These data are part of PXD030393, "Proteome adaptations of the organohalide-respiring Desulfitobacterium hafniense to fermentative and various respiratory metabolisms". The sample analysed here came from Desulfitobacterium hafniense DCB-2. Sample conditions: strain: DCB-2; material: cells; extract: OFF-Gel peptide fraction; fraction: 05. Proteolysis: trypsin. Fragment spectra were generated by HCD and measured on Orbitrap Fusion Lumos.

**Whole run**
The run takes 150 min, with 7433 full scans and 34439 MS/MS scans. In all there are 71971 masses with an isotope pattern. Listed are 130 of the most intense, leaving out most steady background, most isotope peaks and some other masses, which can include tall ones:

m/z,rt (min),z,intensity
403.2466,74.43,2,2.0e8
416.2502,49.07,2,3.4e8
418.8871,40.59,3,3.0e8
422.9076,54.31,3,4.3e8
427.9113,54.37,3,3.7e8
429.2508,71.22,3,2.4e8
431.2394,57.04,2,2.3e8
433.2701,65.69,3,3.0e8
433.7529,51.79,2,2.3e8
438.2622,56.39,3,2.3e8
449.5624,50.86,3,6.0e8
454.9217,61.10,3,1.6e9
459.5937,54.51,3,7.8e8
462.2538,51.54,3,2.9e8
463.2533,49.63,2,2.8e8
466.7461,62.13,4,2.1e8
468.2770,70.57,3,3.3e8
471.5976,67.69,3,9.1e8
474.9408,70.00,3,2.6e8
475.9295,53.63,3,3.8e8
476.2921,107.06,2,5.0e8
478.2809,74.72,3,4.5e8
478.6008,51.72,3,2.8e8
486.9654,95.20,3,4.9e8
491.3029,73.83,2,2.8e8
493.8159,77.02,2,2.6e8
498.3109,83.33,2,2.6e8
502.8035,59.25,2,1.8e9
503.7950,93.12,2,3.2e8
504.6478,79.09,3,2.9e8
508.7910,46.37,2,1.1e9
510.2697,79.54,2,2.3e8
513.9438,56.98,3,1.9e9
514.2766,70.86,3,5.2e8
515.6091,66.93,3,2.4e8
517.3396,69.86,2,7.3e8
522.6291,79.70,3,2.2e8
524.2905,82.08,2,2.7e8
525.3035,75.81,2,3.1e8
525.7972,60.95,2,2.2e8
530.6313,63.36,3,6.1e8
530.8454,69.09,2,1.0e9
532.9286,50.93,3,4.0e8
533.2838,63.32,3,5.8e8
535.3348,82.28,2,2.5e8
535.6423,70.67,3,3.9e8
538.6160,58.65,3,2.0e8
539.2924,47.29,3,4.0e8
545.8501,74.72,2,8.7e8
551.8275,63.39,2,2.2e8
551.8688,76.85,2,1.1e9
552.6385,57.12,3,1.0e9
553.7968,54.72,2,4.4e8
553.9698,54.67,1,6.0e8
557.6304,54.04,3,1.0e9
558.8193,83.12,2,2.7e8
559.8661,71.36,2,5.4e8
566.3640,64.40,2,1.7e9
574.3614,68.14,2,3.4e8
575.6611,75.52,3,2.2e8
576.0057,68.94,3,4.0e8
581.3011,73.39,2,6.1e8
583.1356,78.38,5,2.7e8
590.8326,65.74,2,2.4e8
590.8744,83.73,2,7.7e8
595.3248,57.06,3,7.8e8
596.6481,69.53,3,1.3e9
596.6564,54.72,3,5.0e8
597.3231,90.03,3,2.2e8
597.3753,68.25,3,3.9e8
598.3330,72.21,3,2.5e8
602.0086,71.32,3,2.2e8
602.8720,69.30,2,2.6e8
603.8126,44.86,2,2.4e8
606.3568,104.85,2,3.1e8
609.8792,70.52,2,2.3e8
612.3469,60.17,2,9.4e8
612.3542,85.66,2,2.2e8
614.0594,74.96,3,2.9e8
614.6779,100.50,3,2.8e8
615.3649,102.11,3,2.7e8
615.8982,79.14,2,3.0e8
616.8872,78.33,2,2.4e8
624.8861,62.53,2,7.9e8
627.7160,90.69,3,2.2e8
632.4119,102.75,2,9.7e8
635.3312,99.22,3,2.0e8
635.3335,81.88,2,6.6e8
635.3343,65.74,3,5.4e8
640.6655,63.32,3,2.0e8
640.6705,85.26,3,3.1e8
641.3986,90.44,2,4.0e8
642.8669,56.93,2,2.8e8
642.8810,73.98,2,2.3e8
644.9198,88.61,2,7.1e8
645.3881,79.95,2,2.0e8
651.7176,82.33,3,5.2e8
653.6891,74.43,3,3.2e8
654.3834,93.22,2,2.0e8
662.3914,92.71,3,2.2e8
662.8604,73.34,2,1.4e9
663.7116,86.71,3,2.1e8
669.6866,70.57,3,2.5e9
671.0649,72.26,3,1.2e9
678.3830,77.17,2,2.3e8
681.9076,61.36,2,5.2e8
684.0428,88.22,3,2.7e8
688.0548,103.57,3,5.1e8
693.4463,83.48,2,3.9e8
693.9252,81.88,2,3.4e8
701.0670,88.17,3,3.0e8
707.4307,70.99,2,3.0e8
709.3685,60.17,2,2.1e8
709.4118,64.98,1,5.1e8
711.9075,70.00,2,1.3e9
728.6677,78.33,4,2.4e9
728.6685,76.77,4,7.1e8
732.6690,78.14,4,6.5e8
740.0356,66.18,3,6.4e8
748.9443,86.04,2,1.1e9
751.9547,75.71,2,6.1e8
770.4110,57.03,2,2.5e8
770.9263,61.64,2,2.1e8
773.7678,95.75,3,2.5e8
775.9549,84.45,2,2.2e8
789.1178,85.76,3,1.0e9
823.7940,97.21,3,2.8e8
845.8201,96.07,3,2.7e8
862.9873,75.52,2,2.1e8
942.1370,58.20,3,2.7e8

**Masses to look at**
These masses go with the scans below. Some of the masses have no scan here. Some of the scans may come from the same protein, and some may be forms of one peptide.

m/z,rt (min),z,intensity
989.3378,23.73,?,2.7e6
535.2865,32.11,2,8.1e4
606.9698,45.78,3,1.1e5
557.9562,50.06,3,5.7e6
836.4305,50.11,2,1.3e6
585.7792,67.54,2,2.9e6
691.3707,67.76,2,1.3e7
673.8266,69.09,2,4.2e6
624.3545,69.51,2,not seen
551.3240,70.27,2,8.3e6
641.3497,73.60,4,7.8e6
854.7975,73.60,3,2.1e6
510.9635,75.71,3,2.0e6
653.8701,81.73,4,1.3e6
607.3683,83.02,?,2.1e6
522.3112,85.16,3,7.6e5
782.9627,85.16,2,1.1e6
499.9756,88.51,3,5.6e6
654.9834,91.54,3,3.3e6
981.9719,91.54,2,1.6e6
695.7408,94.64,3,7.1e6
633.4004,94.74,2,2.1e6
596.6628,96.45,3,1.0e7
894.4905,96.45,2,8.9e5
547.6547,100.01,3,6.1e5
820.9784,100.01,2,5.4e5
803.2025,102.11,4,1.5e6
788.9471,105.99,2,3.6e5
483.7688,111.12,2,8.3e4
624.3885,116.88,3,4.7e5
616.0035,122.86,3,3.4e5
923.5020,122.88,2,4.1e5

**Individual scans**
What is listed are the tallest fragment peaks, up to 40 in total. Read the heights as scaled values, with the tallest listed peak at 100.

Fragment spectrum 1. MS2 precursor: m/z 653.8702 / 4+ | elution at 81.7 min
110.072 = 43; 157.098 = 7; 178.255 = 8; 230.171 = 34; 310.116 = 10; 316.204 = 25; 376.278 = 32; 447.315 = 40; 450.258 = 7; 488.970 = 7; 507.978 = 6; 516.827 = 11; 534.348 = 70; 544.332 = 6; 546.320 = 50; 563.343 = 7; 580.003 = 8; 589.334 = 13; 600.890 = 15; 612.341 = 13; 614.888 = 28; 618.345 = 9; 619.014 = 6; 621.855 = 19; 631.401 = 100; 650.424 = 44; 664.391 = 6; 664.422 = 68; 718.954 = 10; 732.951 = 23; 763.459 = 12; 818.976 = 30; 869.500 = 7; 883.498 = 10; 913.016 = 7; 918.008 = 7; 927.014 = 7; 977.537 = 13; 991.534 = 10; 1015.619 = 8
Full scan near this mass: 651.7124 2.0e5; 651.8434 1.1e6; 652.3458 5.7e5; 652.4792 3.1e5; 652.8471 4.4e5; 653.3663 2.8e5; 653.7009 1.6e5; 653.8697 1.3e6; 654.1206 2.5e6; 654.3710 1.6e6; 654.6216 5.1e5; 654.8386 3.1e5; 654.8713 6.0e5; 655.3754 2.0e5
Fragment ions: 376.28 is y1 +K(tmt), 447.32 is y2 +A, 534.35 is y3 +S, 631.40 is y4 +P, 316.20 is y4 2+, 450.26 is b2 +(tmt)-YG, 563.34 is b3 +L, 664.39 is b4 +T, 763.46 is b5 +V, 516.83 is b7 2+ +LR, 614.89 is b9 2+ +PV, 664.42 is b10 2+ +V, 732.95 is b11 2+ +H, 488.97 is b11 3+, 507.98 is b12 3+ +G, 818.98 is b13 2+ +D, 546.32 is b13 3+, 883.50 is b14 2+ +E, 589.33 is b14 3+, 927.01 is b15 2+ +S, 618.35 is b15 3+, 991.53 is b16 2+ +E, 1015.62 is b7-NH3, 918.01 is b15-H2O 2+, 310.12 is internal HGD, 110.07 is imm H, 230.17 is intact tag
Best match: (tmt)-YGLTVLRPVVHGDESEPSAK(tmt) (confidence 99%)
Source protein: Periplasmic solute binding protein (Dhaf_2998, B8FYU8)

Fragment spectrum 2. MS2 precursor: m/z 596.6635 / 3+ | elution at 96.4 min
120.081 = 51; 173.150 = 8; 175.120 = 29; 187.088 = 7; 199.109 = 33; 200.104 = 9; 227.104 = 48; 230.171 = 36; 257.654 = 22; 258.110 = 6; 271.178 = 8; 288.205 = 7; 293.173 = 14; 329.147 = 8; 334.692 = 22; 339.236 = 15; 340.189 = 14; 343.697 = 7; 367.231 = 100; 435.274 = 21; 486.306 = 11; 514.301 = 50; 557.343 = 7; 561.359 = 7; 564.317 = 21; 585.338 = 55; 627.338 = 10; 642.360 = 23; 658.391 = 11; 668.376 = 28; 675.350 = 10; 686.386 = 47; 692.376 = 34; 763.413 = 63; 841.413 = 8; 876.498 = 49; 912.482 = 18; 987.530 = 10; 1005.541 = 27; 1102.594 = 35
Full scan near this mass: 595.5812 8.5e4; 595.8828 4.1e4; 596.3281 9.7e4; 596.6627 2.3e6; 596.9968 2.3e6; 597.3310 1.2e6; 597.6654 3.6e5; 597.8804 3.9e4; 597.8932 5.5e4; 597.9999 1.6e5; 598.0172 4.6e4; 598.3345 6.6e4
Fragment ions: 175.12 is y1 +R, 288.21 is y2 +L, 435.27 is y3 +F, 564.32 is y4 +E, 692.38 is y5 +Q, 763.41 is y6 +A, 876.50 is y7 +L, 1005.54 is y8 +E, 1102.59 is y9 +P, 367.23 is b1 +(tmt)-H, 514.30 is b2 +F, 257.65 is b2 2+, 585.34 is b3 +A, 293.17 is b3 2+, 686.39 is b4 +T, 343.70 is b4 2+, 912.48 is b6 +PE, 271.18 is y2-NH3, 675.35 is y5-NH3, 987.53 is y8-H2O, 668.38 is b4-H2O, 334.69 is b4-H2O 2+, 339.24 is a1, 486.31 is a2, 557.34 is a3, 658.39 is a4, 199.11 is internal TP, 200.10 is internal AQ, 227.10 is internal PE, 258.11 is internal QE, 329.15 is internal AQE, 340.19 is internal PEL, 120.08 is imm F, 230.17 is intact tag
Best match: (tmt)-HFATPELAQEFLR (confidence 99%)
Source protein: Altronate dehydratase (Dhaf_4418, B8FVM1)

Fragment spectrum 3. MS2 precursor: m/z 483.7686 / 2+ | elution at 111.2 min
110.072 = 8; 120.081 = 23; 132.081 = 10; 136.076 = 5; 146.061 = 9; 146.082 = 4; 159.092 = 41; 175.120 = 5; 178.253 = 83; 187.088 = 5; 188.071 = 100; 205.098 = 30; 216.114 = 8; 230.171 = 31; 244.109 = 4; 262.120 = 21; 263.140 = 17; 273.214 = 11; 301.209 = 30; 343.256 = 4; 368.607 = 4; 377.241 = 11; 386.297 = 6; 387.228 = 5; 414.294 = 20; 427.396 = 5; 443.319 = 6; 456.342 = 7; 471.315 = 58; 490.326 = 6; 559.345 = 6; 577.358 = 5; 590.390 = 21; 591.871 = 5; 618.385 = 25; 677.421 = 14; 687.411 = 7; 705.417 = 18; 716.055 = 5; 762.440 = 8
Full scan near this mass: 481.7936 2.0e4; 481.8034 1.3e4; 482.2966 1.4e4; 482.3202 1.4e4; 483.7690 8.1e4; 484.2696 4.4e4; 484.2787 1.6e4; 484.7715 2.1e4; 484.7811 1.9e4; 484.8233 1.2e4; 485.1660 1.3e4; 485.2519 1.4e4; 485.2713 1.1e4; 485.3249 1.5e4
Fragment ions: 205.10 is y1 +W, 262.12 is y2 +G, 301.21 is b1 +(tmt)-A, 414.29 is b2 +L, 471.32 is b3 +G, 618.39 is b4 +F, 705.42 is b5 +S, 762.44 is b6 +G, 187.09 is y1-H2O, 244.11 is y2-H2O, 687.41 is b5-H2O, 273.21 is a1, 386.30 is a2, 443.32 is a3, 590.39 is a4, 677.42 is a5, 120.08 is imm F, 159.09 is imm W, 230.17 is intact tag
Best match: (tmt)-ALGFSGW (confidence 99%)
Source protein: Shikimate dehydrogenase (NADP(+)) (aroE, Q24UV9)

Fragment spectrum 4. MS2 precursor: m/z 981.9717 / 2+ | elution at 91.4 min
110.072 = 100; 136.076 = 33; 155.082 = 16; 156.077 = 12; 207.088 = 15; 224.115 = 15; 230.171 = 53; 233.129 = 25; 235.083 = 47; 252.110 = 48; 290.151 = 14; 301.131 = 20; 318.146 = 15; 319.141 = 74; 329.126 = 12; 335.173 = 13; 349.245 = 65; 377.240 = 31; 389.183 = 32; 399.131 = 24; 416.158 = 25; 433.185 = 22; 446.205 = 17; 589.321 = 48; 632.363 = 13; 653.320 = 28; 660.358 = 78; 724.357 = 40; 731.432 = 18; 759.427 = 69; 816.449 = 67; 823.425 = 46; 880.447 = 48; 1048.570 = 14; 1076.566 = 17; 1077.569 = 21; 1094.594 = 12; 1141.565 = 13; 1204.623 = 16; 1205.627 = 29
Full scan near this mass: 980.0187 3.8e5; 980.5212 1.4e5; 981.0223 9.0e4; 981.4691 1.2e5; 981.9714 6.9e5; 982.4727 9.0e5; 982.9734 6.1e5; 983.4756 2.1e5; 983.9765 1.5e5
Fragment ions: 319.14 is y2 +HY, 433.19 is y3 +N, 377.24 is b1 +(tmt)-F, 653.32 is b3 +M(ox)E, 724.36 is b4 +A, 823.43 is b5 +V, 880.45 is b6 +G, 301.13 is y2-H2O, 416.16 is y3-NH3, 589.32 is b3-CH4SO, 660.36 is b4-CH4SO, 759.43 is b5-CH4SO, 816.45 is b6-CH4SO, 1076.57 is b8-CH4SO, 1204.62 is b9-CH4SO, 349.25 is a1, 318.15 is internal GPY, 389.18 is internal PYQ, 446.21 is internal GPYQ, 110.07 is imm H, 136.08 is imm Y, 230.17 is intact tag, 1077.57 is b8-CH4SO iso1
Best match: (tmt)-FM(ox)EAVGPYQYVNHY (confidence 99%)
Source protein: Cephalosporin hydroxylase (Dhaf_4184, B8FTV0)

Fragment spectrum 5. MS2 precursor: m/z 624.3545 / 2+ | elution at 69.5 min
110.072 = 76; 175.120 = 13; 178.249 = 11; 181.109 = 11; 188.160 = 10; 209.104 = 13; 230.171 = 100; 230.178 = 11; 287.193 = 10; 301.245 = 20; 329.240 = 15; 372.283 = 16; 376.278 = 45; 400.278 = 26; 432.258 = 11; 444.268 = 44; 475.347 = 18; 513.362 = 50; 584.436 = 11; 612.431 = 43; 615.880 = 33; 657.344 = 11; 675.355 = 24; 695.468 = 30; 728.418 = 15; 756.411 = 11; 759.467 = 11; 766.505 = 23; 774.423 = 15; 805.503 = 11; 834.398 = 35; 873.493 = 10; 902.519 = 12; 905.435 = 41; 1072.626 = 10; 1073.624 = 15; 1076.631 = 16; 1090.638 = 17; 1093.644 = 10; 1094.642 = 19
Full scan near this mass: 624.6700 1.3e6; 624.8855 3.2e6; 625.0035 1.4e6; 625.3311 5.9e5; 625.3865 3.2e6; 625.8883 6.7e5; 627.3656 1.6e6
Fragment ions: 175.12 is y1 +R, 287.19 is b1 +(tmt)-G, 759.47 is b5, 873.49 is b6 +N, 230.17 is intact tag
Best match: (tmt)-GYVIPNEAR (confidence 90%)
Source protein: Polyamine aminopropyltransferase (speE, B8FZR1)

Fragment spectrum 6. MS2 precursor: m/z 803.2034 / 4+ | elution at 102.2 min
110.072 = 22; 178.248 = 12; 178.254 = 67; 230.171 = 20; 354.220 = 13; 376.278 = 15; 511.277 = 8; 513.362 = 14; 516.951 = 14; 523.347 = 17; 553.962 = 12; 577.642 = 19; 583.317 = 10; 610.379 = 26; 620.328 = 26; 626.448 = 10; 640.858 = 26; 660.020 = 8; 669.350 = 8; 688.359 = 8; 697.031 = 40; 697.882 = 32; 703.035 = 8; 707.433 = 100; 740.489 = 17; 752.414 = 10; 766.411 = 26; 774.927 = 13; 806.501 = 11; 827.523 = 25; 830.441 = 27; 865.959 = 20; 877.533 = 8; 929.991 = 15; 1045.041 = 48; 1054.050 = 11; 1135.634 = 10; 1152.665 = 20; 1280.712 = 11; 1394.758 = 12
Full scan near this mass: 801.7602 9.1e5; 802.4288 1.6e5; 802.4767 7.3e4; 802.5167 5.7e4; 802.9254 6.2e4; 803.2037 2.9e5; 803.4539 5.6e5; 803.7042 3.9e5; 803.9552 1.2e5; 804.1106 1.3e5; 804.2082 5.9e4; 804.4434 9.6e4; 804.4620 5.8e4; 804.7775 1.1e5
Fragment ions: 376.28 is y1 +K(tmt), 523.35 is y2 +F, 610.38 is y3 +S, 707.43 is y4 +P, 354.22 is y4 2+, 806.50 is y5 +V, 877.53 is y6 +A, 1280.71 is b9, 640.86 is b9 2+, 1394.76 is b10 +N, 697.88 is b10 2+, 766.41 is b11 2+ +H, 511.28 is b11 3+, 830.44 is b12 2+ +Q, 553.96 is b12 3+, 865.96 is b13 2+ +A, 577.64 is b13 3+, 929.99 is b14 2+ +Q, 620.33 is b14 3+, 669.35 is b15 3+ +F, 1054.05 is b16 2+ +T, 703.04 is b16 3+, 1045.04 is b16-H2O 2+, 110.07 is imm H, 230.17 is intact tag
Best match: (tmt)-IRPTPEELDNHQAQFTIIAVPSFK(tmt) (confidence 99%)
Source protein: Phosphoenolpyruvate carboxykinase (ATP) (pckA, B8FZX0)

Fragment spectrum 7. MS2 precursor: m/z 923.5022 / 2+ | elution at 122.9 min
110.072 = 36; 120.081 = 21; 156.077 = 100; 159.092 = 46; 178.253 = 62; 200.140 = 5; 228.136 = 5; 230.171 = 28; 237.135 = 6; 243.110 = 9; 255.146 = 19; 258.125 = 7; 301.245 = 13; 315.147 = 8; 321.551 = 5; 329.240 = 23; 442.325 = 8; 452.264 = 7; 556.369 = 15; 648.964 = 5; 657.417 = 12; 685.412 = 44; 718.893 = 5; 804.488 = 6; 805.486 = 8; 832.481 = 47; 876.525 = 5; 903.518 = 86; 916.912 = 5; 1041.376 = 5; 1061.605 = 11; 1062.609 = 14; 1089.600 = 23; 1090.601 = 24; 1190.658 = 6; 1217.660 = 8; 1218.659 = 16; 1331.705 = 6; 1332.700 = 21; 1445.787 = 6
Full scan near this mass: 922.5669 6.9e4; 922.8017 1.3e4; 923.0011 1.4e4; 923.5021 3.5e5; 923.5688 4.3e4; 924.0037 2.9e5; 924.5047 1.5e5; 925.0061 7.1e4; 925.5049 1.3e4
Fragment ions: 156.08 is y1 +H, 255.15 is y2 +V, 329.24 is b1 +(tmt)-V, 442.33 is b2 +I, 556.37 is b3 +N, 685.41 is b4 +E, 832.48 is b5 +F, 903.52 is b6 +A, 1089.60 is b7 +W, 1217.66 is b8 +Q, 1331.71 is b9 +N, 237.14 is y2-H2O, 301.25 is a1, 657.42 is a4, 804.49 is a5, 1061.61 is a7, 200.14 is internal IN-CO, 228.14 is internal IN, 243.11 is internal QN, 258.13 is internal AW, 315.15 is internal WQ, 110.07 is imm H, 120.08 is imm F, 159.09 is imm W, 230.17 is intact tag, 1062.61 is a7 iso1, 1090.60 is b7 iso1
Best match: (tmt)-VINEFAWQNLFVH (confidence 99%)
Source protein: Phosphoenolpyruvate carboxykinase (ATP) (pckA, B8FZX0)

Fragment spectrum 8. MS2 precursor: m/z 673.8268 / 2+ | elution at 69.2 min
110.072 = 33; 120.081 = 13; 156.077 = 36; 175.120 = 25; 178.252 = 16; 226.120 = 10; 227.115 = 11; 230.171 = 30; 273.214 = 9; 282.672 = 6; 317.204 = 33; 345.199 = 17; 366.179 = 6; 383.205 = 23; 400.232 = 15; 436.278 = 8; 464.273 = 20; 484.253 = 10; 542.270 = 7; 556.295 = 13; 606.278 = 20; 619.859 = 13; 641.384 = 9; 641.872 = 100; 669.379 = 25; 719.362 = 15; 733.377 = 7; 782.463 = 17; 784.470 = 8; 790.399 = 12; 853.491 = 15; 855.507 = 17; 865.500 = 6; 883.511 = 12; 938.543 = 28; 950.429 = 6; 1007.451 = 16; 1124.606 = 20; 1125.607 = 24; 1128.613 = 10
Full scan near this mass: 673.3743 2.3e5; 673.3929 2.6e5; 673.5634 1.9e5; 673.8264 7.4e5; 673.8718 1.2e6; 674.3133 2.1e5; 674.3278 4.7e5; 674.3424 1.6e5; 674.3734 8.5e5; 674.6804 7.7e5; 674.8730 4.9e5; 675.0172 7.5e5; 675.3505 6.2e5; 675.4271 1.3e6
Fragment ions: 156.08 is y1 +H, 227.12 is y2 +A, 317.20 is b1 +(tmt)-S, 606.28 is b3 +C(cam)E, 719.36 is b4 +L, 790.40 is b5 +A, 950.43 is b6 +C(cam), 1007.45 is b7 +G, 110.07 is imm H, 230.17 is intact tag
Best match: (tmt)-SC(cam)ELAC(cam)GLAH (confidence 99%)
Source protein: 4Fe-4S ferredoxin iron-sulfur binding domain protein (Dhaf_3791, B8FRP7)

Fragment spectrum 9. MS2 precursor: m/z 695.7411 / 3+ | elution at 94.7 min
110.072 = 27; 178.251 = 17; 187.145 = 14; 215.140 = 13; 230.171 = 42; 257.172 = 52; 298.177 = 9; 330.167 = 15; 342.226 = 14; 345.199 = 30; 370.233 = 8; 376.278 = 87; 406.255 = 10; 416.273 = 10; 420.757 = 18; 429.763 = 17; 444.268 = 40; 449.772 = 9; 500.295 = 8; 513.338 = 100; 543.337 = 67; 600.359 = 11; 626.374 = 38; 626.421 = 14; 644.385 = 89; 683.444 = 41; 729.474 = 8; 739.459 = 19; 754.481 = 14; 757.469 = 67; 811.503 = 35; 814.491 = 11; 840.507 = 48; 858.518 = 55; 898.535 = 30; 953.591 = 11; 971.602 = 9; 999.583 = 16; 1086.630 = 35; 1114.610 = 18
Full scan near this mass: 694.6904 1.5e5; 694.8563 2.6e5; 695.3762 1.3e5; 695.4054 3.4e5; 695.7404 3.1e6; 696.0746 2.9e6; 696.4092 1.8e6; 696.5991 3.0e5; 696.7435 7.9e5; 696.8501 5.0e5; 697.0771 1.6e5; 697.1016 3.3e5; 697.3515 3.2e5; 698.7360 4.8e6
Fragment ions: 376.28 is y1 +K(tmt), 513.34 is y2 +H, 257.17 is y2 2+, 626.42 is y3 +L, 683.44 is y4 +G, 342.23 is y4 2+, 754.48 is y5 +A, 811.50 is y6 +G, 406.26 is y6 2+, 898.54 is y7 +S, 449.77 is y7 2+, 999.58 is y8 +T, 500.30 is y8 2+, 1114.61 is y9 +D, 345.20 is b1 +(tmt)-D, 444.27 is b2 +V, 543.34 is b3 +V, 644.39 is b4 +T, 757.47 is b5 +L, 858.52 is b6 +T, 971.60 is b7 +L, 1086.63 is b8 +D, 626.37 is b4-H2O, 739.46 is b5-H2O, 840.51 is b6-H2O, 953.59 is b7-H2O, 416.27 is a2, 729.47 is a5, 187.15 is internal TL-CO, 215.14 is internal TL, 330.17 is internal TLD, 110.07 is imm H, 230.17 is intact tag
Best match: (tmt)-DVVTLTLDTSGAGLHK(tmt) (confidence 50%); else (tmt)-DVVTLTIDTSGAGLHK(tmt) (confidence 50%)
Source protein: Putative RNA methylase (Dhaf_3242, B8G1K8)

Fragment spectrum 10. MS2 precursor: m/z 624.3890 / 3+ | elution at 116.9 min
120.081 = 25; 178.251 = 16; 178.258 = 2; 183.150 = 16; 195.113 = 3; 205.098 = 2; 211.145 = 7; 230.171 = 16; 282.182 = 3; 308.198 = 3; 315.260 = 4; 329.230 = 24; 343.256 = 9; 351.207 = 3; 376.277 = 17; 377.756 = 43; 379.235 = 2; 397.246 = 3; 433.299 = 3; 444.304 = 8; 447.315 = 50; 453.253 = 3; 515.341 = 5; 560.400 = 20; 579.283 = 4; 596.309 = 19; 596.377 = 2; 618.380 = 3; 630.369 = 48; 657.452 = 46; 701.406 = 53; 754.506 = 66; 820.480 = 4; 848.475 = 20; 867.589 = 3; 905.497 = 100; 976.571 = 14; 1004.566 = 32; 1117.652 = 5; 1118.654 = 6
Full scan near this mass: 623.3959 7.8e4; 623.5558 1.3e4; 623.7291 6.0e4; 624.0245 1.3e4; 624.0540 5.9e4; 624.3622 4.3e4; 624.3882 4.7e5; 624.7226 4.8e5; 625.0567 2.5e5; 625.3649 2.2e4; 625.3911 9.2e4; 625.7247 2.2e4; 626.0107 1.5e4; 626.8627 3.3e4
Fragment ions: 376.28 is y1 +K(tmt), 447.32 is y2 +A, 560.40 is y3 +I, 657.45 is y4 +P, 329.23 is y4 2+, 754.51 is y5 +P, 377.76 is y5 2+, 867.59 is y6 +L, 343.26 is b1 +(tmt)-L, 444.30 is b2 +T, 515.34 is b3 +A, 630.37 is b4 +D, 701.41 is b5 +A, 848.48 is b6 +F, 905.50 is b7 +G, 1004.57 is b8 +V, 1117.65 is b9 +L, 315.26 is a1, 820.48 is a6, 976.57 is a8, 618.38 is precursor-H2O 3+, 183.15 is internal LP-CO, 195.11 is internal PP, 205.10 is internal FG, 211.15 is internal LP, 282.18 is internal PIA, 308.20 is internal LPP, 379.24 is internal PPIA, 120.08 is imm F, 230.17 is intact tag, 1118.65 is b9 iso1
Best match: (tmt)-LTADAFGVLPPIAK(tmt) (confidence 99%)
Source protein: Phosphoenolpyruvate carboxykinase (ATP) (pckA, B8FZX0)

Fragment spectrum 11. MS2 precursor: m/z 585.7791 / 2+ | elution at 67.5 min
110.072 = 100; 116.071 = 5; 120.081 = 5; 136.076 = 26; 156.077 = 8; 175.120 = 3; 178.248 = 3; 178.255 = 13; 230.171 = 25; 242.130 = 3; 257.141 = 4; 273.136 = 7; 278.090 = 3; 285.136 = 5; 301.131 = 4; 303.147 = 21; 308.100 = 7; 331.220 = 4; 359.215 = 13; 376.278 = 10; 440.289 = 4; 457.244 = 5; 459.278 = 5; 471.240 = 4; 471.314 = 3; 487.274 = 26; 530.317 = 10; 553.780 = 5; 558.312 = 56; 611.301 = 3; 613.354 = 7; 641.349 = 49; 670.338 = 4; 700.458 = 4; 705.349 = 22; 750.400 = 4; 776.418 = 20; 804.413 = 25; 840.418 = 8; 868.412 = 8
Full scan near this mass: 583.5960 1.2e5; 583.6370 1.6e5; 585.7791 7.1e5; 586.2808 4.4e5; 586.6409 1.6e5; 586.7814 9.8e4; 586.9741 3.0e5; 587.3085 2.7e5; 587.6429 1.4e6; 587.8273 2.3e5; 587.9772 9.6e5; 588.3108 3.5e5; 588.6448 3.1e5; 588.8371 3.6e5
Fragment ions: 303.15 is y2 +HF, 359.22 is b1 +(tmt)-E, 487.27 is b2 +Q, 558.31 is b3 +A, 705.35 is b4 +M(ox), 868.41 is b5 +Y, 285.14 is y2-H2O, 641.35 is b4-CH4SO, 804.41 is b5-CH4SO, 331.22 is a1, 459.28 is a2, 530.32 is a3, 840.42 is a5, 553.78 is precursor-CH4SO 2+, 273.14 is internal YH-CO, 301.13 is internal YH, 110.07 is imm H, 120.08 is imm F, 136.08 is imm Y, 230.17 is intact tag
Best match: (tmt)-EQAM(ox)YHF (confidence 98%)
Source protein: Phosphoenolpyruvate carboxykinase (ATP) (pckA, B8FZX0)

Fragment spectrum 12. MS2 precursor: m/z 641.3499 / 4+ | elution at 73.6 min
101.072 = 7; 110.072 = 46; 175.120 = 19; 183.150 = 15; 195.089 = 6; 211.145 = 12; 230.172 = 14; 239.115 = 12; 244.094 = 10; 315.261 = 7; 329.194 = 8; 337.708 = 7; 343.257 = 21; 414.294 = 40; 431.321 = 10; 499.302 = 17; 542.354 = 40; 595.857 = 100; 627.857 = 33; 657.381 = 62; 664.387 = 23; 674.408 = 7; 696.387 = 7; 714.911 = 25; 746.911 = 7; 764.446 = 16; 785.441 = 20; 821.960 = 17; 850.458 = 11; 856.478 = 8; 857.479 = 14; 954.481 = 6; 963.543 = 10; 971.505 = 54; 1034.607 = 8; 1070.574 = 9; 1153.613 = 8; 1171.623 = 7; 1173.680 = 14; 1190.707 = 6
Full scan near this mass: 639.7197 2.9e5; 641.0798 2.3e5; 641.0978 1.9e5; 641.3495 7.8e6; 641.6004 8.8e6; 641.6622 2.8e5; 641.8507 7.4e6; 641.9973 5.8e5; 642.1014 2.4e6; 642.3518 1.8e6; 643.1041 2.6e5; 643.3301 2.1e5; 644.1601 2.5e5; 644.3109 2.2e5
Fragment ions: 175.12 is y1 +R, 499.30 is y4 +PVQ, 627.86 is y10 2+, 696.39 is y11 2+ +H, 746.91 is y12 2+ +T, 343.26 is b1 +(tmt)-L, 414.29 is b2 +A, 542.35 is b3 +Q, 657.38 is b4 +D, 785.44 is b5 +Q, 856.48 is b6 +A, 971.51 is b7 +D, 1070.57 is b8 +V, 1171.62 is b9 +T, 1190.71 is y10-CH4SO, 595.86 is y10-CH4SO 2+, 664.39 is y11-CH4SO 2+, 714.91 is y12-CH4SO 2+, 1153.61 is b9-H2O, 315.26 is a1, 183.15 is internal PL-CO, 211.15 is internal PL, 239.12 is internal TH, 244.09 is internal QD, 101.07 is imm Q, 110.07 is imm H, 230.17 is intact tag
Best match: (tmt)-LAQDQADVTHPLLM(ox)ERPVQR (confidence 99%)
Source protein: ATP synthase gamma chain (atpG, B8FZ35)

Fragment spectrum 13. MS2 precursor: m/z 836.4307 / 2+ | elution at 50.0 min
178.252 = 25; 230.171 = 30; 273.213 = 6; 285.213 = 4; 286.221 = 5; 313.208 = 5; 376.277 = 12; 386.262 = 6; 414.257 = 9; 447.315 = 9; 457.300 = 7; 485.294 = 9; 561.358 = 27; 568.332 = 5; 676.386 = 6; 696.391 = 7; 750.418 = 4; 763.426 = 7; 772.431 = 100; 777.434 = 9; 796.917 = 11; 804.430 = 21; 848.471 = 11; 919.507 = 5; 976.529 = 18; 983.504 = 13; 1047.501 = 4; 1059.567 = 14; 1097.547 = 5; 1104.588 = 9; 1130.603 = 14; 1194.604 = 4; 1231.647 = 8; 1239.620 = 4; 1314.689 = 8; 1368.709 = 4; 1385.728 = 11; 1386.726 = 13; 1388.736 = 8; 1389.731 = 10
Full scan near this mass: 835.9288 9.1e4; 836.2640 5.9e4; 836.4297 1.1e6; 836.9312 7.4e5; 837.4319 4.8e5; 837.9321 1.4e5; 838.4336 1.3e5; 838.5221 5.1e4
Fragment ions: 376.28 is y1 +K(tmt), 447.32 is y2 +A, 561.36 is y3 +N, 676.39 is y4 +D, 777.43 is y5 +T, 848.47 is y6 +A, 919.51 is y7 +A, 976.53 is y8 +G, 1194.60 is y10 +AM(ox), 1059.57 is y9-CH4SO, 1130.60 is y10-CH4SO, 1231.65 is y11-CH4SO, 414.26 is b2-CH4SO, 485.29 is b3-CH4SO, 1047.50 is b9-CH4SO, 804.43 is precursor-CH4SO 2+, 230.17 is intact tag
Best match: (tmt)-M(ox)TAM(ox)GAATDNAK(tmt) (confidence 99%)
Source protein: ATP synthase gamma chain (atpG, B8FZ35)

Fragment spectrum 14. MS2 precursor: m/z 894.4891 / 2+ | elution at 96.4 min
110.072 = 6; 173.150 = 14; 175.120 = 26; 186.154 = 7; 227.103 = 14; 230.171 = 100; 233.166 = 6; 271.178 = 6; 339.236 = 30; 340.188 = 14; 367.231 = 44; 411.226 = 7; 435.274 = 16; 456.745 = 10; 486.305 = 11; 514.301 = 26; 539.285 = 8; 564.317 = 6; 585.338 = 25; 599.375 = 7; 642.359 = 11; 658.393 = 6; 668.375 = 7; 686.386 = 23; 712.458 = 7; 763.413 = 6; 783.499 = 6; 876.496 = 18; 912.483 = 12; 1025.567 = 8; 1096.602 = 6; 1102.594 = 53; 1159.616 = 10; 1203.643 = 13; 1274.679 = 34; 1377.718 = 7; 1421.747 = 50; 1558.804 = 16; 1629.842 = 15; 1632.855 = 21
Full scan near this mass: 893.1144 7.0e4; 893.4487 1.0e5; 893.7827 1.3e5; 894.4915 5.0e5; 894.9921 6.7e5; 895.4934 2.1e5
The same neutral mass as scan 2, in a different charge state and at about the same time. The peaks in common include scan 2's b4, b6, y1, y3, y4, y6, y7 and y9.
Fragment ions: 175.12 is y1 +R, 435.27 is y3 +FL, 564.32 is y4 +E, 763.41 is y6 +AQ, 876.50 is y7 +L, 1102.59 is y9 +PE, 1203.64 is y10 +T, 1274.68 is y11 +A, 1421.75 is y12 +F, 367.23 is b1 +(tmt)-H, 514.30 is b2 +F, 585.34 is b3 +A, 686.39 is b4 +T, 912.48 is b6 +PE, 456.75 is b6 2+, 1025.57 is b7 +L, 1096.60 is b8 +A, 271.18 is y2-NH3, 668.38 is b4-H2O, 339.24 is a1, 486.31 is a2, 658.39 is a4, 227.10 is internal PE, 340.19 is internal PEL, 411.23 is internal PELA, 539.29 is internal PELAQ, 110.07 is imm H, 230.17 is intact tag
Best match: (tmt)-HFATPELAQEFLR (confidence 99%)
Source protein: Altronate dehydratase (Dhaf_4418, B8FVM1)

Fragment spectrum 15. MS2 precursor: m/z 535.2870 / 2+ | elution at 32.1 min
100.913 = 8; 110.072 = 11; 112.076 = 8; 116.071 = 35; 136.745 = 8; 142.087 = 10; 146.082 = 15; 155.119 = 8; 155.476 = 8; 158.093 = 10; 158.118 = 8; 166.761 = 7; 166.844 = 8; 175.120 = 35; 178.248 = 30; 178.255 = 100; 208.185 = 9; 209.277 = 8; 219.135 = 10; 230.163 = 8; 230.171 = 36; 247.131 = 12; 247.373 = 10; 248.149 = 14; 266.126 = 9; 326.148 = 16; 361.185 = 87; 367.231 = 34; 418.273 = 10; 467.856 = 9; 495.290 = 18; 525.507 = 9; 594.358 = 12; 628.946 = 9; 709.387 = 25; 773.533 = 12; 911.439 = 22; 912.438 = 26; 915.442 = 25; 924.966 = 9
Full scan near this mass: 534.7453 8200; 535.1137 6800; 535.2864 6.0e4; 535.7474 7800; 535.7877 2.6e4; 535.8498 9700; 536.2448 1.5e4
Fragment ions: 175.12 is y1 +R, 361.19 is y3 +GE, 367.23 is b1 +(tmt)-H, 495.29 is b2 +Q, 594.36 is b3 +V, 709.39 is b4 +D, 158.09 is y1-NH3, 110.07 is imm H, 230.17 is intact tag
Best match: (tmt)-HQVDGER (confidence 95%)
Source protein: bis(5'-nucleosyl)-tetraphosphatase (symmetrical) (Dhaf_4330, B8FUR5)

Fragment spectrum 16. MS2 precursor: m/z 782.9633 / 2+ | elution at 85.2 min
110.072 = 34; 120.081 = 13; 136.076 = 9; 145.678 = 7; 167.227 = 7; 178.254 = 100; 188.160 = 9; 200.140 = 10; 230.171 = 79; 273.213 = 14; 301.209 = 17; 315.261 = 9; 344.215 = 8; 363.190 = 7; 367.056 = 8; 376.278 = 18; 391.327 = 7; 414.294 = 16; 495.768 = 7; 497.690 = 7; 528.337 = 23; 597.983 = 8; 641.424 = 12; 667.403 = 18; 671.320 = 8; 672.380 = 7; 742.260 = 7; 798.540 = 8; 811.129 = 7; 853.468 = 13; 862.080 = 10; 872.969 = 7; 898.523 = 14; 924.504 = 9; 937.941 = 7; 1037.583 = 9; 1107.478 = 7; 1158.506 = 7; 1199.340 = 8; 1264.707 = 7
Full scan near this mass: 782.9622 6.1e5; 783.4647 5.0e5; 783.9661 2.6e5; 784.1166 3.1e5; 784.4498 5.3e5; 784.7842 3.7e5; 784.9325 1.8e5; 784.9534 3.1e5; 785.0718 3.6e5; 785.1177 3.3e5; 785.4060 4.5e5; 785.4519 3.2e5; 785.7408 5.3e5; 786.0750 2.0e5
Fragment ions: 376.28 is y1 +K(tmt), 667.40 is y3 +YQ, 853.47 is y5 +AD, 924.50 is y6 +A, 1037.58 is y7 +L, 1264.71 is y9 +LN, 301.21 is b1 +(tmt)-A, 414.29 is b2 +L, 528.34 is b3 +N, 641.42 is b4 +L, 898.52 is b7 +AAD, 273.21 is a1, 136.08 is imm Y, 230.17 is intact tag
Best match: (tmt)-ALNLAADYQK(tmt) (confidence 99%)
Source protein: Shikimate dehydrogenase (NADP(+)) (aroE, Q24UV9)

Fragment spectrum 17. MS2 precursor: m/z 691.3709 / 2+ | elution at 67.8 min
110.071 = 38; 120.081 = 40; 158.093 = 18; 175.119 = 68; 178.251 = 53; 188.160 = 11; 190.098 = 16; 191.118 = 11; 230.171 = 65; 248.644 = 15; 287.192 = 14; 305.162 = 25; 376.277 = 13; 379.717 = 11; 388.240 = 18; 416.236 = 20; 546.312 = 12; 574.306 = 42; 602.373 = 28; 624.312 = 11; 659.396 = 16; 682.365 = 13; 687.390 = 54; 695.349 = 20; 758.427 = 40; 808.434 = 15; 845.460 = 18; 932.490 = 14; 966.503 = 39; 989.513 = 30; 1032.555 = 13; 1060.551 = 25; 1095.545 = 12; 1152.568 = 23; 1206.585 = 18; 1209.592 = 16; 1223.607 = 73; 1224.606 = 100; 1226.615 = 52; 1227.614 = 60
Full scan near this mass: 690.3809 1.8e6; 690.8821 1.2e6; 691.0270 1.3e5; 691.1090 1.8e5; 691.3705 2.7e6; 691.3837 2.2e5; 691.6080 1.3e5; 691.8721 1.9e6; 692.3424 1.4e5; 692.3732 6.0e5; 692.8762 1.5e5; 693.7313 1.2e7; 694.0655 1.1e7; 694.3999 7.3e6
Fragment ions: 175.12 is y1 +R, 624.31 is y6, 695.35 is y7 +A, 808.43 is y8 +L, 966.50 is y10 +GT, 1095.55 is y11 +E, 287.19 is b1 +(tmt)-G, 416.24 is b2 +E, 574.31 is b4 +GT, 687.39 is b5 +L, 758.43 is b6 +A, 845.46 is b7 +S, 932.49 is b8 +S, 989.51 is b9 +G, 1060.55 is b10 +A, 158.09 is y1-NH3, 305.16 is y2-NH3, 388.24 is a2, 546.31 is a4, 659.40 is a5, 1032.56 is a10, 682.37 is precursor-H2O 2+, 120.08 is imm F, 230.17 is intact tag
Best match: (tmt)-GEGTLASSGAFR (confidence 99%)
Source protein: Phosphoenolpyruvate carboxykinase (ATP) (pckA, B8FZX0)

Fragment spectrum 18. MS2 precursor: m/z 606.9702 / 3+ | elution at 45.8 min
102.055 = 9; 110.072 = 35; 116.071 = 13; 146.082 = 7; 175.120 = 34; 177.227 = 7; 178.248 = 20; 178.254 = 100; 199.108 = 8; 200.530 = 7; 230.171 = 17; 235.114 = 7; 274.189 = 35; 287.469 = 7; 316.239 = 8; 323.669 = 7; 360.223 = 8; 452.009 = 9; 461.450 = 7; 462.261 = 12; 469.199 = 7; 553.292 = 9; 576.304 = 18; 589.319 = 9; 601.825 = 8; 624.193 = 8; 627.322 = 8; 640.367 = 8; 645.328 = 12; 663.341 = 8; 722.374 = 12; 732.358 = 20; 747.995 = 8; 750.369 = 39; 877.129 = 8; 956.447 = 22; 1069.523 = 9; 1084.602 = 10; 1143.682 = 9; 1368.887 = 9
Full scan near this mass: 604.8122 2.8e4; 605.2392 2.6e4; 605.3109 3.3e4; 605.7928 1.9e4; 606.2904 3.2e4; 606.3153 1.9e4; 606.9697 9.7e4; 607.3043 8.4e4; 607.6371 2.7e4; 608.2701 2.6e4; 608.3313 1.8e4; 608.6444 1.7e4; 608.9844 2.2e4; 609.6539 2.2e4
Fragment ions: 175.12 is y1 +R, 274.19 is y2 +V, 627.32 is y5 +THD, 956.45 is y8 +AEE, 1069.52 is y9 +I, 462.26 is b2 +(tmt)-MT, 576.30 is b3 +N, 663.34 is b4 +S, 750.37 is b5 +S, 645.33 is b4-H2O, 732.36 is b5-H2O, 722.37 is a5, 102.06 is imm E, 110.07 is imm H, 230.17 is intact tag
Best match: (tmt)-MTNSSIAEETHDVR (confidence 99%)
Source protein: ATP synthase gamma chain (atpG, B8FZ35)

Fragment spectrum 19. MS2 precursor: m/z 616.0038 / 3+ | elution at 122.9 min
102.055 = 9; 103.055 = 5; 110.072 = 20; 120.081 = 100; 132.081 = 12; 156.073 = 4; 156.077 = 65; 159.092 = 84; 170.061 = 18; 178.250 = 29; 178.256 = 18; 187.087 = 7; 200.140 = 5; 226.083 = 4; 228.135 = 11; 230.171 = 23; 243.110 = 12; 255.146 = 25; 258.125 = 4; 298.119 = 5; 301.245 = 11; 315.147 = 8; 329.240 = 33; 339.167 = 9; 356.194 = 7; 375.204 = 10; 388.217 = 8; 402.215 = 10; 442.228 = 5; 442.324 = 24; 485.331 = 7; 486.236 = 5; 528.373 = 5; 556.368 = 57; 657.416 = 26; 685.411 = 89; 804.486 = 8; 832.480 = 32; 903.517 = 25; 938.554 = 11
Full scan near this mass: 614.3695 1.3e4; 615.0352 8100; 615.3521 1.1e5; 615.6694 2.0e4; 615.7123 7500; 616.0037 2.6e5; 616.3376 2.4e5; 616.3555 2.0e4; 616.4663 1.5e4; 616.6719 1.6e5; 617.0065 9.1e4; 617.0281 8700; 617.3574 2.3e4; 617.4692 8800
Same neutral mass as scan 7, in a different charge state and at about the same time. The peaks in common include scan 7's b1, b2, b3, b4, b5, b6, y1 and y2.
Fragment ions: 156.08 is y1 +H, 255.15 is y2 +V, 402.22 is y3 +F, 329.24 is b1 +(tmt)-V, 442.32 is b2 +I, 556.37 is b3 +N, 685.41 is b4 +E, 832.48 is b5 +F, 903.52 is b6 +A, 301.25 is a1, 528.37 is a3, 657.42 is a4, 804.49 is a5, 200.14 is internal IN-CO, 228.14 is internal IN, 243.11 is internal QN, 258.13 is internal AW, 315.15 is internal WQ, 356.19 is internal QNL, 375.20 is internal NLF, 102.06 is imm E, 110.07 is imm H, 120.08 is imm F, 159.09 is imm W, 230.17 is intact tag
Best match: (tmt)-VINEFAWQNLFVH (confidence 99%)
Source protein: Phosphoenolpyruvate carboxykinase (ATP) (pckA, B8FZX0)

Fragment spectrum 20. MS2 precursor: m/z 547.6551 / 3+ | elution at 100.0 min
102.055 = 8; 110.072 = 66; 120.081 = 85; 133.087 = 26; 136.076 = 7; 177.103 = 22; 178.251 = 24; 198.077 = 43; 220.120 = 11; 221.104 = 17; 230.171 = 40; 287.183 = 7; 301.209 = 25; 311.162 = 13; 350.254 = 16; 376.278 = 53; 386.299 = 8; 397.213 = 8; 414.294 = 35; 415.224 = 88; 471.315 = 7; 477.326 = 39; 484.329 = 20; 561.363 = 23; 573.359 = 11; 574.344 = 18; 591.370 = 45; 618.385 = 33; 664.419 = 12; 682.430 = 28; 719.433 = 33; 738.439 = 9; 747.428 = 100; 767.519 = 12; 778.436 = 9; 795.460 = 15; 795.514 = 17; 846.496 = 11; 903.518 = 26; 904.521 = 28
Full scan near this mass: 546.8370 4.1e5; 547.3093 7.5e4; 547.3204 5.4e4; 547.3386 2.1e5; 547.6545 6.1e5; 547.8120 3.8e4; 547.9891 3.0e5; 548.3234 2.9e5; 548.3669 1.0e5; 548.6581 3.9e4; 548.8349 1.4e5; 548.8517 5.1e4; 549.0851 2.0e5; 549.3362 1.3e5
Fragment ions: 376.28 is y1 +K(tmt), 477.33 is y2 +T, 591.37 is y3 +N, 738.44 is y4 +F, 795.46 is y5 +G, 301.21 is b1 +(tmt)-A, 414.29 is b2 +I, 561.36 is b3 +F, 618.39 is b4 +G, 747.43 is b5 +E, 846.50 is b6 +V, 903.52 is b7 +G, 573.36 is y3-H2O, 574.34 is y3-NH3, 287.18 is y3-H2O 2+, 778.44 is y5-NH3, 386.30 is a2, 719.43 is a5, 102.06 is imm E, 120.08 is imm F, 230.17 is intact tag, 904.52 is b7 iso1
Best match: (tmt)-AIFGEVGFNTK(tmt) (confidence 99%)
Source protein: Periplasmic solute binding protein (Dhaf_2998, B8FYU8)

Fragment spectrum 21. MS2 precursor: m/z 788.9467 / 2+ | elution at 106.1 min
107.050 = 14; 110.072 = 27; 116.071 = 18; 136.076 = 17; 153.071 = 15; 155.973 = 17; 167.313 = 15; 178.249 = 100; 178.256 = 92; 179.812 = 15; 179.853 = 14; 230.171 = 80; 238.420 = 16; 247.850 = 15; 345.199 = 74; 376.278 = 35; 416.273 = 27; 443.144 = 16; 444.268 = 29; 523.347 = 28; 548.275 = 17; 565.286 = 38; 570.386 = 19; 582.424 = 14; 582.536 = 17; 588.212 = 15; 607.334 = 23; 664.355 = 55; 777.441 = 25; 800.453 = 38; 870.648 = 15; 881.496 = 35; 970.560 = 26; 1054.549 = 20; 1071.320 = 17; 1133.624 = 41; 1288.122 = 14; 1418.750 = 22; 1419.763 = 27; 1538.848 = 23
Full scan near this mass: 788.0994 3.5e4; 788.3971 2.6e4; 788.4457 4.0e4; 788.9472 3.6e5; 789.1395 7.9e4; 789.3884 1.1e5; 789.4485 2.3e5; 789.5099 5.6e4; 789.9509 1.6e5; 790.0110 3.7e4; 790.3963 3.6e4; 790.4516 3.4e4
Fragment ions: 376.28 is y1 +K(tmt), 523.35 is y2 +F, 800.45 is y4 +SW(kyn), 970.56 is y6 +GI, 1133.62 is y7 +Y, 345.20 is b1 +(tmt)-D, 444.27 is b2 +V, 607.33 is b3 +Y, 664.36 is b4 +G, 777.44 is b5 +I, 1054.55 is b7 +SW(kyn), 416.27 is a2, 136.08 is imm Y, 230.17 is intact tag
Best match: (tmt)-DVYGISW(kyn)FK(tmt) (confidence 90%)
Source protein: Putative RNA methylase (Dhaf_3242, B8G1K8)

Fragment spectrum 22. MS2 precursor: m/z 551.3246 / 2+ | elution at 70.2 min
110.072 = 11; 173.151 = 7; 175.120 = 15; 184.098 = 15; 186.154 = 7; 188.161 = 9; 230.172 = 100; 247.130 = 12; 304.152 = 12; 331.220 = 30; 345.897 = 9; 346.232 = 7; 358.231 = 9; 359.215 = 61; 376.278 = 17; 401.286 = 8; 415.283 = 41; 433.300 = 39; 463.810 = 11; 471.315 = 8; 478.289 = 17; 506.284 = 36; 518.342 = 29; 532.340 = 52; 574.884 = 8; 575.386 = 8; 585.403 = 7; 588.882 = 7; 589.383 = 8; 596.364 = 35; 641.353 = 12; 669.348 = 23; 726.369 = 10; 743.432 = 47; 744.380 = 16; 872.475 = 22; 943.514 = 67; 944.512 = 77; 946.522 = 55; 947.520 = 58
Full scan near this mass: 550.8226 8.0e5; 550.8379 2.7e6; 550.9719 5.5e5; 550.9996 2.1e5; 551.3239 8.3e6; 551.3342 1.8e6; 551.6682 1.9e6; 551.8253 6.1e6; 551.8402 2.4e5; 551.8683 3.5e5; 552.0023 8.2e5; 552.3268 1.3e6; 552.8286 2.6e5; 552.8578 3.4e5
Fragment ions: none
Best match: no reliable match

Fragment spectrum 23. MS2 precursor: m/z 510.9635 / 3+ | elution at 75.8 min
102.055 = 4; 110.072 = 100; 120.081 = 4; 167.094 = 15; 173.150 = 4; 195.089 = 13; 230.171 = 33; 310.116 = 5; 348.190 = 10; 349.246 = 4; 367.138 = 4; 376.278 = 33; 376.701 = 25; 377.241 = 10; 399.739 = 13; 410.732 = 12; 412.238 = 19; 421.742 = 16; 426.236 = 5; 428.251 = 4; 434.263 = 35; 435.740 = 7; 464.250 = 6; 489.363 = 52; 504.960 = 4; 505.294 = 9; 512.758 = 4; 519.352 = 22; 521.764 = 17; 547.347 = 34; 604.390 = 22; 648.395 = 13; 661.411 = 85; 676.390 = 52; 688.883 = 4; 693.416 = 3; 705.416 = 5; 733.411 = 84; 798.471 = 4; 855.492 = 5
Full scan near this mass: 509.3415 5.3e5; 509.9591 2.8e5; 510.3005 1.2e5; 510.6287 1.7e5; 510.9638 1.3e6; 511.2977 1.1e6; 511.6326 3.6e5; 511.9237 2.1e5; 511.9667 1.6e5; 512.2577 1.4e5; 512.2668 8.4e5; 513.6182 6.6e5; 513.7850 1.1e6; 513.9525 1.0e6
Fragment ions: 376.28 is y1 +K(tmt), 489.36 is y2 +L, 604.39 is y3 +D, 661.41 is y4 +G, 798.47 is y5 +H, 399.74 is y5 2+, 855.49 is y6 +G, 428.25 is y6 2+, 377.24 is b1 +(tmt)-F, 434.26 is b2 +G, 547.35 is b3 +I, 676.39 is b4 +E, 733.41 is b5 +G, 435.74 is b6 2+ +H, 464.25 is b7 2+ +G, 521.76 is b8 2+ +D, 512.76 is b8-H2O 2+, 349.25 is a1, 519.35 is a3, 648.40 is a4, 705.42 is a5, 504.96 is precursor-H2O 3+, 167.09 is internal GH-CO, 195.09 is internal GH, 310.12 is internal HGD, 367.14 is internal GHGD, 102.06 is imm E, 110.07 is imm H, 120.08 is imm F, 230.17 is intact tag
Best match: (tmt)-FGIEGHGDLK(tmt) (confidence 99%)
Source protein: Altronate dehydratase (Dhaf_4418, B8FVM1)

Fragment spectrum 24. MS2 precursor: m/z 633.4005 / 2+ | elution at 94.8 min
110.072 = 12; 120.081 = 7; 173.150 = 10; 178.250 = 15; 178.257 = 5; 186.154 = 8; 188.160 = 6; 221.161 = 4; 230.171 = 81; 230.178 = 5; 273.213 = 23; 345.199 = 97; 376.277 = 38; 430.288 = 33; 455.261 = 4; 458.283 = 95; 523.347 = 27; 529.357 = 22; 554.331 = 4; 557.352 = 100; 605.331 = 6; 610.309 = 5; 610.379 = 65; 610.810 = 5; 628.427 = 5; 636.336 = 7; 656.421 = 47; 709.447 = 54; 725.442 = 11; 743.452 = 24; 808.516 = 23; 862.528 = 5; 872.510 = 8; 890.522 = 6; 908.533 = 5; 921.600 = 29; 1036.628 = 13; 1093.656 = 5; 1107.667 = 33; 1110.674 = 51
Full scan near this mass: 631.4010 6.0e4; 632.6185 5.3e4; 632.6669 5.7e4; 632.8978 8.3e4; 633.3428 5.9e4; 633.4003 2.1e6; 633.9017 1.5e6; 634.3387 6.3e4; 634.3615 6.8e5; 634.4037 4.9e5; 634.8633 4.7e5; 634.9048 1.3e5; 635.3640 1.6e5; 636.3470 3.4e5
Fragment ions: 376.28 is y1 +K(tmt), 523.35 is y2 +F, 610.38 is y3 +S, 709.45 is y4 +V, 808.52 is y5 +V, 921.60 is y6 +L, 345.20 is b1 +(tmt)-D, 458.28 is b2 +L, 557.35 is b3 +V, 656.42 is b4 +V, 743.45 is b5 +S, 890.52 is b6 +F, 725.44 is b5-H2O, 872.51 is b6-H2O, 430.29 is a2, 529.36 is a3, 628.43 is a4, 862.53 is a6, 120.08 is imm F, 230.17 is intact tag
Best match: (tmt)-DLVVSFK(tmt) (confidence 99%)
Source protein: Altronate dehydratase (Dhaf_4418, B8FVM1)

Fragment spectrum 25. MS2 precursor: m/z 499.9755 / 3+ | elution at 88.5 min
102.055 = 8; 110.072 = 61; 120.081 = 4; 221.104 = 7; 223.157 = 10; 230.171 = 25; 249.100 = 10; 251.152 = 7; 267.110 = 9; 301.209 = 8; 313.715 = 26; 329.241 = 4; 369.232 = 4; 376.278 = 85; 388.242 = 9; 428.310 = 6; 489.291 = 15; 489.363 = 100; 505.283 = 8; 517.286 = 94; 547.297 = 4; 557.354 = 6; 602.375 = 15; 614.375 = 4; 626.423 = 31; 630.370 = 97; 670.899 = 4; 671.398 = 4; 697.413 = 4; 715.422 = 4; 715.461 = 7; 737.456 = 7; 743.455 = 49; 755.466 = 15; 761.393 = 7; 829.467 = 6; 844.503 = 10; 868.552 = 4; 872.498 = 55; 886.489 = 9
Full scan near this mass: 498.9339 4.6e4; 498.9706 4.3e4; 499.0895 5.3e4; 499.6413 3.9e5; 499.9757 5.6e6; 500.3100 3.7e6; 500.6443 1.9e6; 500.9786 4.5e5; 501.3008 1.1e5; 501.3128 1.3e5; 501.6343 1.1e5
Fragment ions: 376.28 is y1 +K(tmt), 489.36 is y2 +L, 626.42 is y3 +H, 313.72 is y3 2+, 755.47 is y4 +E, 868.55 is y5 +L, 301.21 is b1 +(tmt)-A, 388.24 is b2 +S, 517.29 is b3 +E, 630.37 is b4 +L, 743.46 is b5 +L, 872.50 is b6 +E, 505.28 is b7 2+ +H, 737.46 is y4-H2O, 369.23 is y4-H2O 2+, 489.29 is a3, 602.38 is a4, 715.46 is a5, 844.50 is a6, 223.16 is internal HL-CO, 249.10 is internal EH-H2O, 251.15 is internal HL, 267.11 is internal EH, 102.06 is imm E, 110.07 is imm H, 230.17 is intact tag
Best match: (tmt)-ASELLEHLK(tmt) (confidence 99%)
Source protein: Transcriptional regulator, MerR family (Dhaf_0114, B8FZA0)

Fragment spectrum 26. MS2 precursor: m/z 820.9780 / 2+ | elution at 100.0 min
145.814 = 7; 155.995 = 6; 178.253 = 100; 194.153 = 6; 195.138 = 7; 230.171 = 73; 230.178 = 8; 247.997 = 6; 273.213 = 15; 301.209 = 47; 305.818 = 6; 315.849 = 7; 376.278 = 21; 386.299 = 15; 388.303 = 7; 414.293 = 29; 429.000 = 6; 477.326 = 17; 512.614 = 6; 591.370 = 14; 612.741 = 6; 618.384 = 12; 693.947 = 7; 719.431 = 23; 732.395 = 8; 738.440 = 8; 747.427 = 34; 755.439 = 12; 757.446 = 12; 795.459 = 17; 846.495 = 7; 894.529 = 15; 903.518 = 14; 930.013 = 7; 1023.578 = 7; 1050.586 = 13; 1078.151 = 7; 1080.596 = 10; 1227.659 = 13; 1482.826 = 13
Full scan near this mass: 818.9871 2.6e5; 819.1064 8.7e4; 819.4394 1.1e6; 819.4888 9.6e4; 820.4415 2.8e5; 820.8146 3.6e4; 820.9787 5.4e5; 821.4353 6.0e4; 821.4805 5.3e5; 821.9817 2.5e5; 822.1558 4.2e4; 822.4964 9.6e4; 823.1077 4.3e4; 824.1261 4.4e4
Same neutral mass as scan 20, at another charge and at about the same time. The peaks in common include scan 20's b5, b6, b7, y1, y2, y3, y4 and y5.
Fragment ions: 376.28 is y1 +K(tmt), 477.33 is y2 +T, 591.37 is y3 +N, 738.44 is y4 +F, 795.46 is y5 +G, 894.53 is y6 +V, 1023.58 is y7 +E, 1080.60 is y8 +G, 1227.66 is y9 +F, 301.21 is b1 +(tmt)-A, 414.29 is b2 +I, 618.38 is b4 +FG, 747.43 is b5 +E, 846.50 is b6 +V, 903.52 is b7 +G, 1050.59 is b8 +F, 273.21 is a1, 386.30 is a2, 719.43 is a5, 230.17 is intact tag
Best match: (tmt)-AIFGEVGFNTK(tmt) (confidence 99%)
Source protein: Periplasmic solute binding protein (Dhaf_2998, B8FYU8)

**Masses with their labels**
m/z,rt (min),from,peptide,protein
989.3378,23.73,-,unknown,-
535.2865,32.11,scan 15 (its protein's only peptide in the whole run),(tmt)-HQVDGER,bis(5'-nucleosyl)-tetraphosphatase (symmetrical) (B8FUR5) (rests on one peptide)
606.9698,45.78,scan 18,(tmt)-MTNSSIAEETHDVR,atpG
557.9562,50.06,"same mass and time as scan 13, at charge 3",(tmt)-M(ox)TAM(ox)GAATDNAK(tmt),atpG
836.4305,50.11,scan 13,(tmt)-M(ox)TAM(ox)GAATDNAK(tmt),atpG
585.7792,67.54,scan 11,(tmt)-EQAM(ox)YHF,pckA
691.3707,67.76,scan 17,(tmt)-GEGTLASSGAFR,pckA
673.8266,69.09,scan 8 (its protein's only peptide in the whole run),(tmt)-SC(cam)ELAC(cam)GLAH,4Fe-4S ferredoxin iron-sulfur binding domain protein (B8FRP7) (rests on one peptide)
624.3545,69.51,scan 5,(tmt)-GYVIPNEAR,speE
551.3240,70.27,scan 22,unknown,-
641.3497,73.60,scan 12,(tmt)-LAQDQADVTHPLLM(ox)ERPVQR,atpG
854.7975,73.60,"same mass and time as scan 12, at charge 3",(tmt)-LAQDQADVTHPLLM(ox)ERPVQR,atpG
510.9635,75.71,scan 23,(tmt)-FGIEGHGDLK(tmt),Altronate dehydratase (B8FVM1)
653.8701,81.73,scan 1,(tmt)-YGLTVLRPVVHGDESEPSAK(tmt),Periplasmic solute binding protein (B8FYU8)
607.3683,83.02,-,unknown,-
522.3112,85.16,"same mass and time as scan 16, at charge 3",(tmt)-ALNLAADYQK(tmt),aroE
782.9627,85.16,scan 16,(tmt)-ALNLAADYQK(tmt),aroE
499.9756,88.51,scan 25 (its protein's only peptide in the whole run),(tmt)-ASELLEHLK(tmt),"Transcriptional regulator, MerR family (B8FZA0) (rests on one peptide)"
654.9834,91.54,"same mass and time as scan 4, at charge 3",(tmt)-FM(ox)EAVGPYQYVNHY,Cephalosporin hydroxylase (B8FTV0)
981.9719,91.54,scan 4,(tmt)-FM(ox)EAVGPYQYVNHY,Cephalosporin hydroxylase (B8FTV0)
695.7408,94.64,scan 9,(tmt)-DVVTLTLDTSGAGLHK(tmt) (I or L uncertain),Putative RNA methylase (B8G1K8)
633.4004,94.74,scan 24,(tmt)-DLVVSFK(tmt),Altronate dehydratase (B8FVM1)
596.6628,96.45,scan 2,(tmt)-HFATPELAQEFLR,Altronate dehydratase (B8FVM1)
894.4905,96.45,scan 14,(tmt)-HFATPELAQEFLR,Altronate dehydratase (B8FVM1)
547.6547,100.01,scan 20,(tmt)-AIFGEVGFNTK(tmt),Periplasmic solute binding protein (B8FYU8)
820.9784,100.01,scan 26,(tmt)-AIFGEVGFNTK(tmt),Periplasmic solute binding protein (B8FYU8)
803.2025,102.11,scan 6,(tmt)-IRPTPEELDNHQAQFTIIAVPSFK(tmt),pckA
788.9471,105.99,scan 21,(tmt)-DVYGISW(kyn)FK(tmt),Putative RNA methylase (B8G1K8)
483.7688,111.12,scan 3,(tmt)-ALGFSGW,aroE
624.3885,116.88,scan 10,(tmt)-LTADAFGVLPPIAK(tmt),pckA
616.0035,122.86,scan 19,(tmt)-VINEFAWQNLFVH,pckA
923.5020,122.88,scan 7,(tmt)-VINEFAWQNLFVH,pckA

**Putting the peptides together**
- Scans 1, 20 and 26: 2 peptides of Periplasmic solute binding protein (Dhaf_2998, B8FYU8). These scans cover residues 236-255 and 271-281 of its 328 residues.
- Scans 2, 14, 23 and 24: 3 peptides of Altronate dehydratase (Dhaf_4418, B8FVM1). These scans cover residues 106-115, 143-149 and 197-209 of its 384 residues.
- Scans 3 and 16: 2 peptides of Shikimate dehydrogenase (NADP(+)) (aroE, Q24UV9). These scans cover residues 27-36 and 53-59 of its 273 residues.
- Scans 6, 7, 10, 11, 17 and 19: 5 peptides of Phosphoenolpyruvate carboxykinase (ATP) (pckA, B8FZX0). These scans cover residues 22-33, 109-121, 125-148, 331-344 and 348-354 of its 513 residues.
- Scans 9 and 21: 2 peptides of Putative RNA methylase (Dhaf_3242, B8G1K8). These scans cover residues 124-132 and 147-162 of its 382 residues.
- Scans 12, 13 and 18: 3 peptides of ATP synthase gamma chain (atpG, B8FZ35). These scans cover residues 56-75, 98-111 and 237-248 of its 281 residues.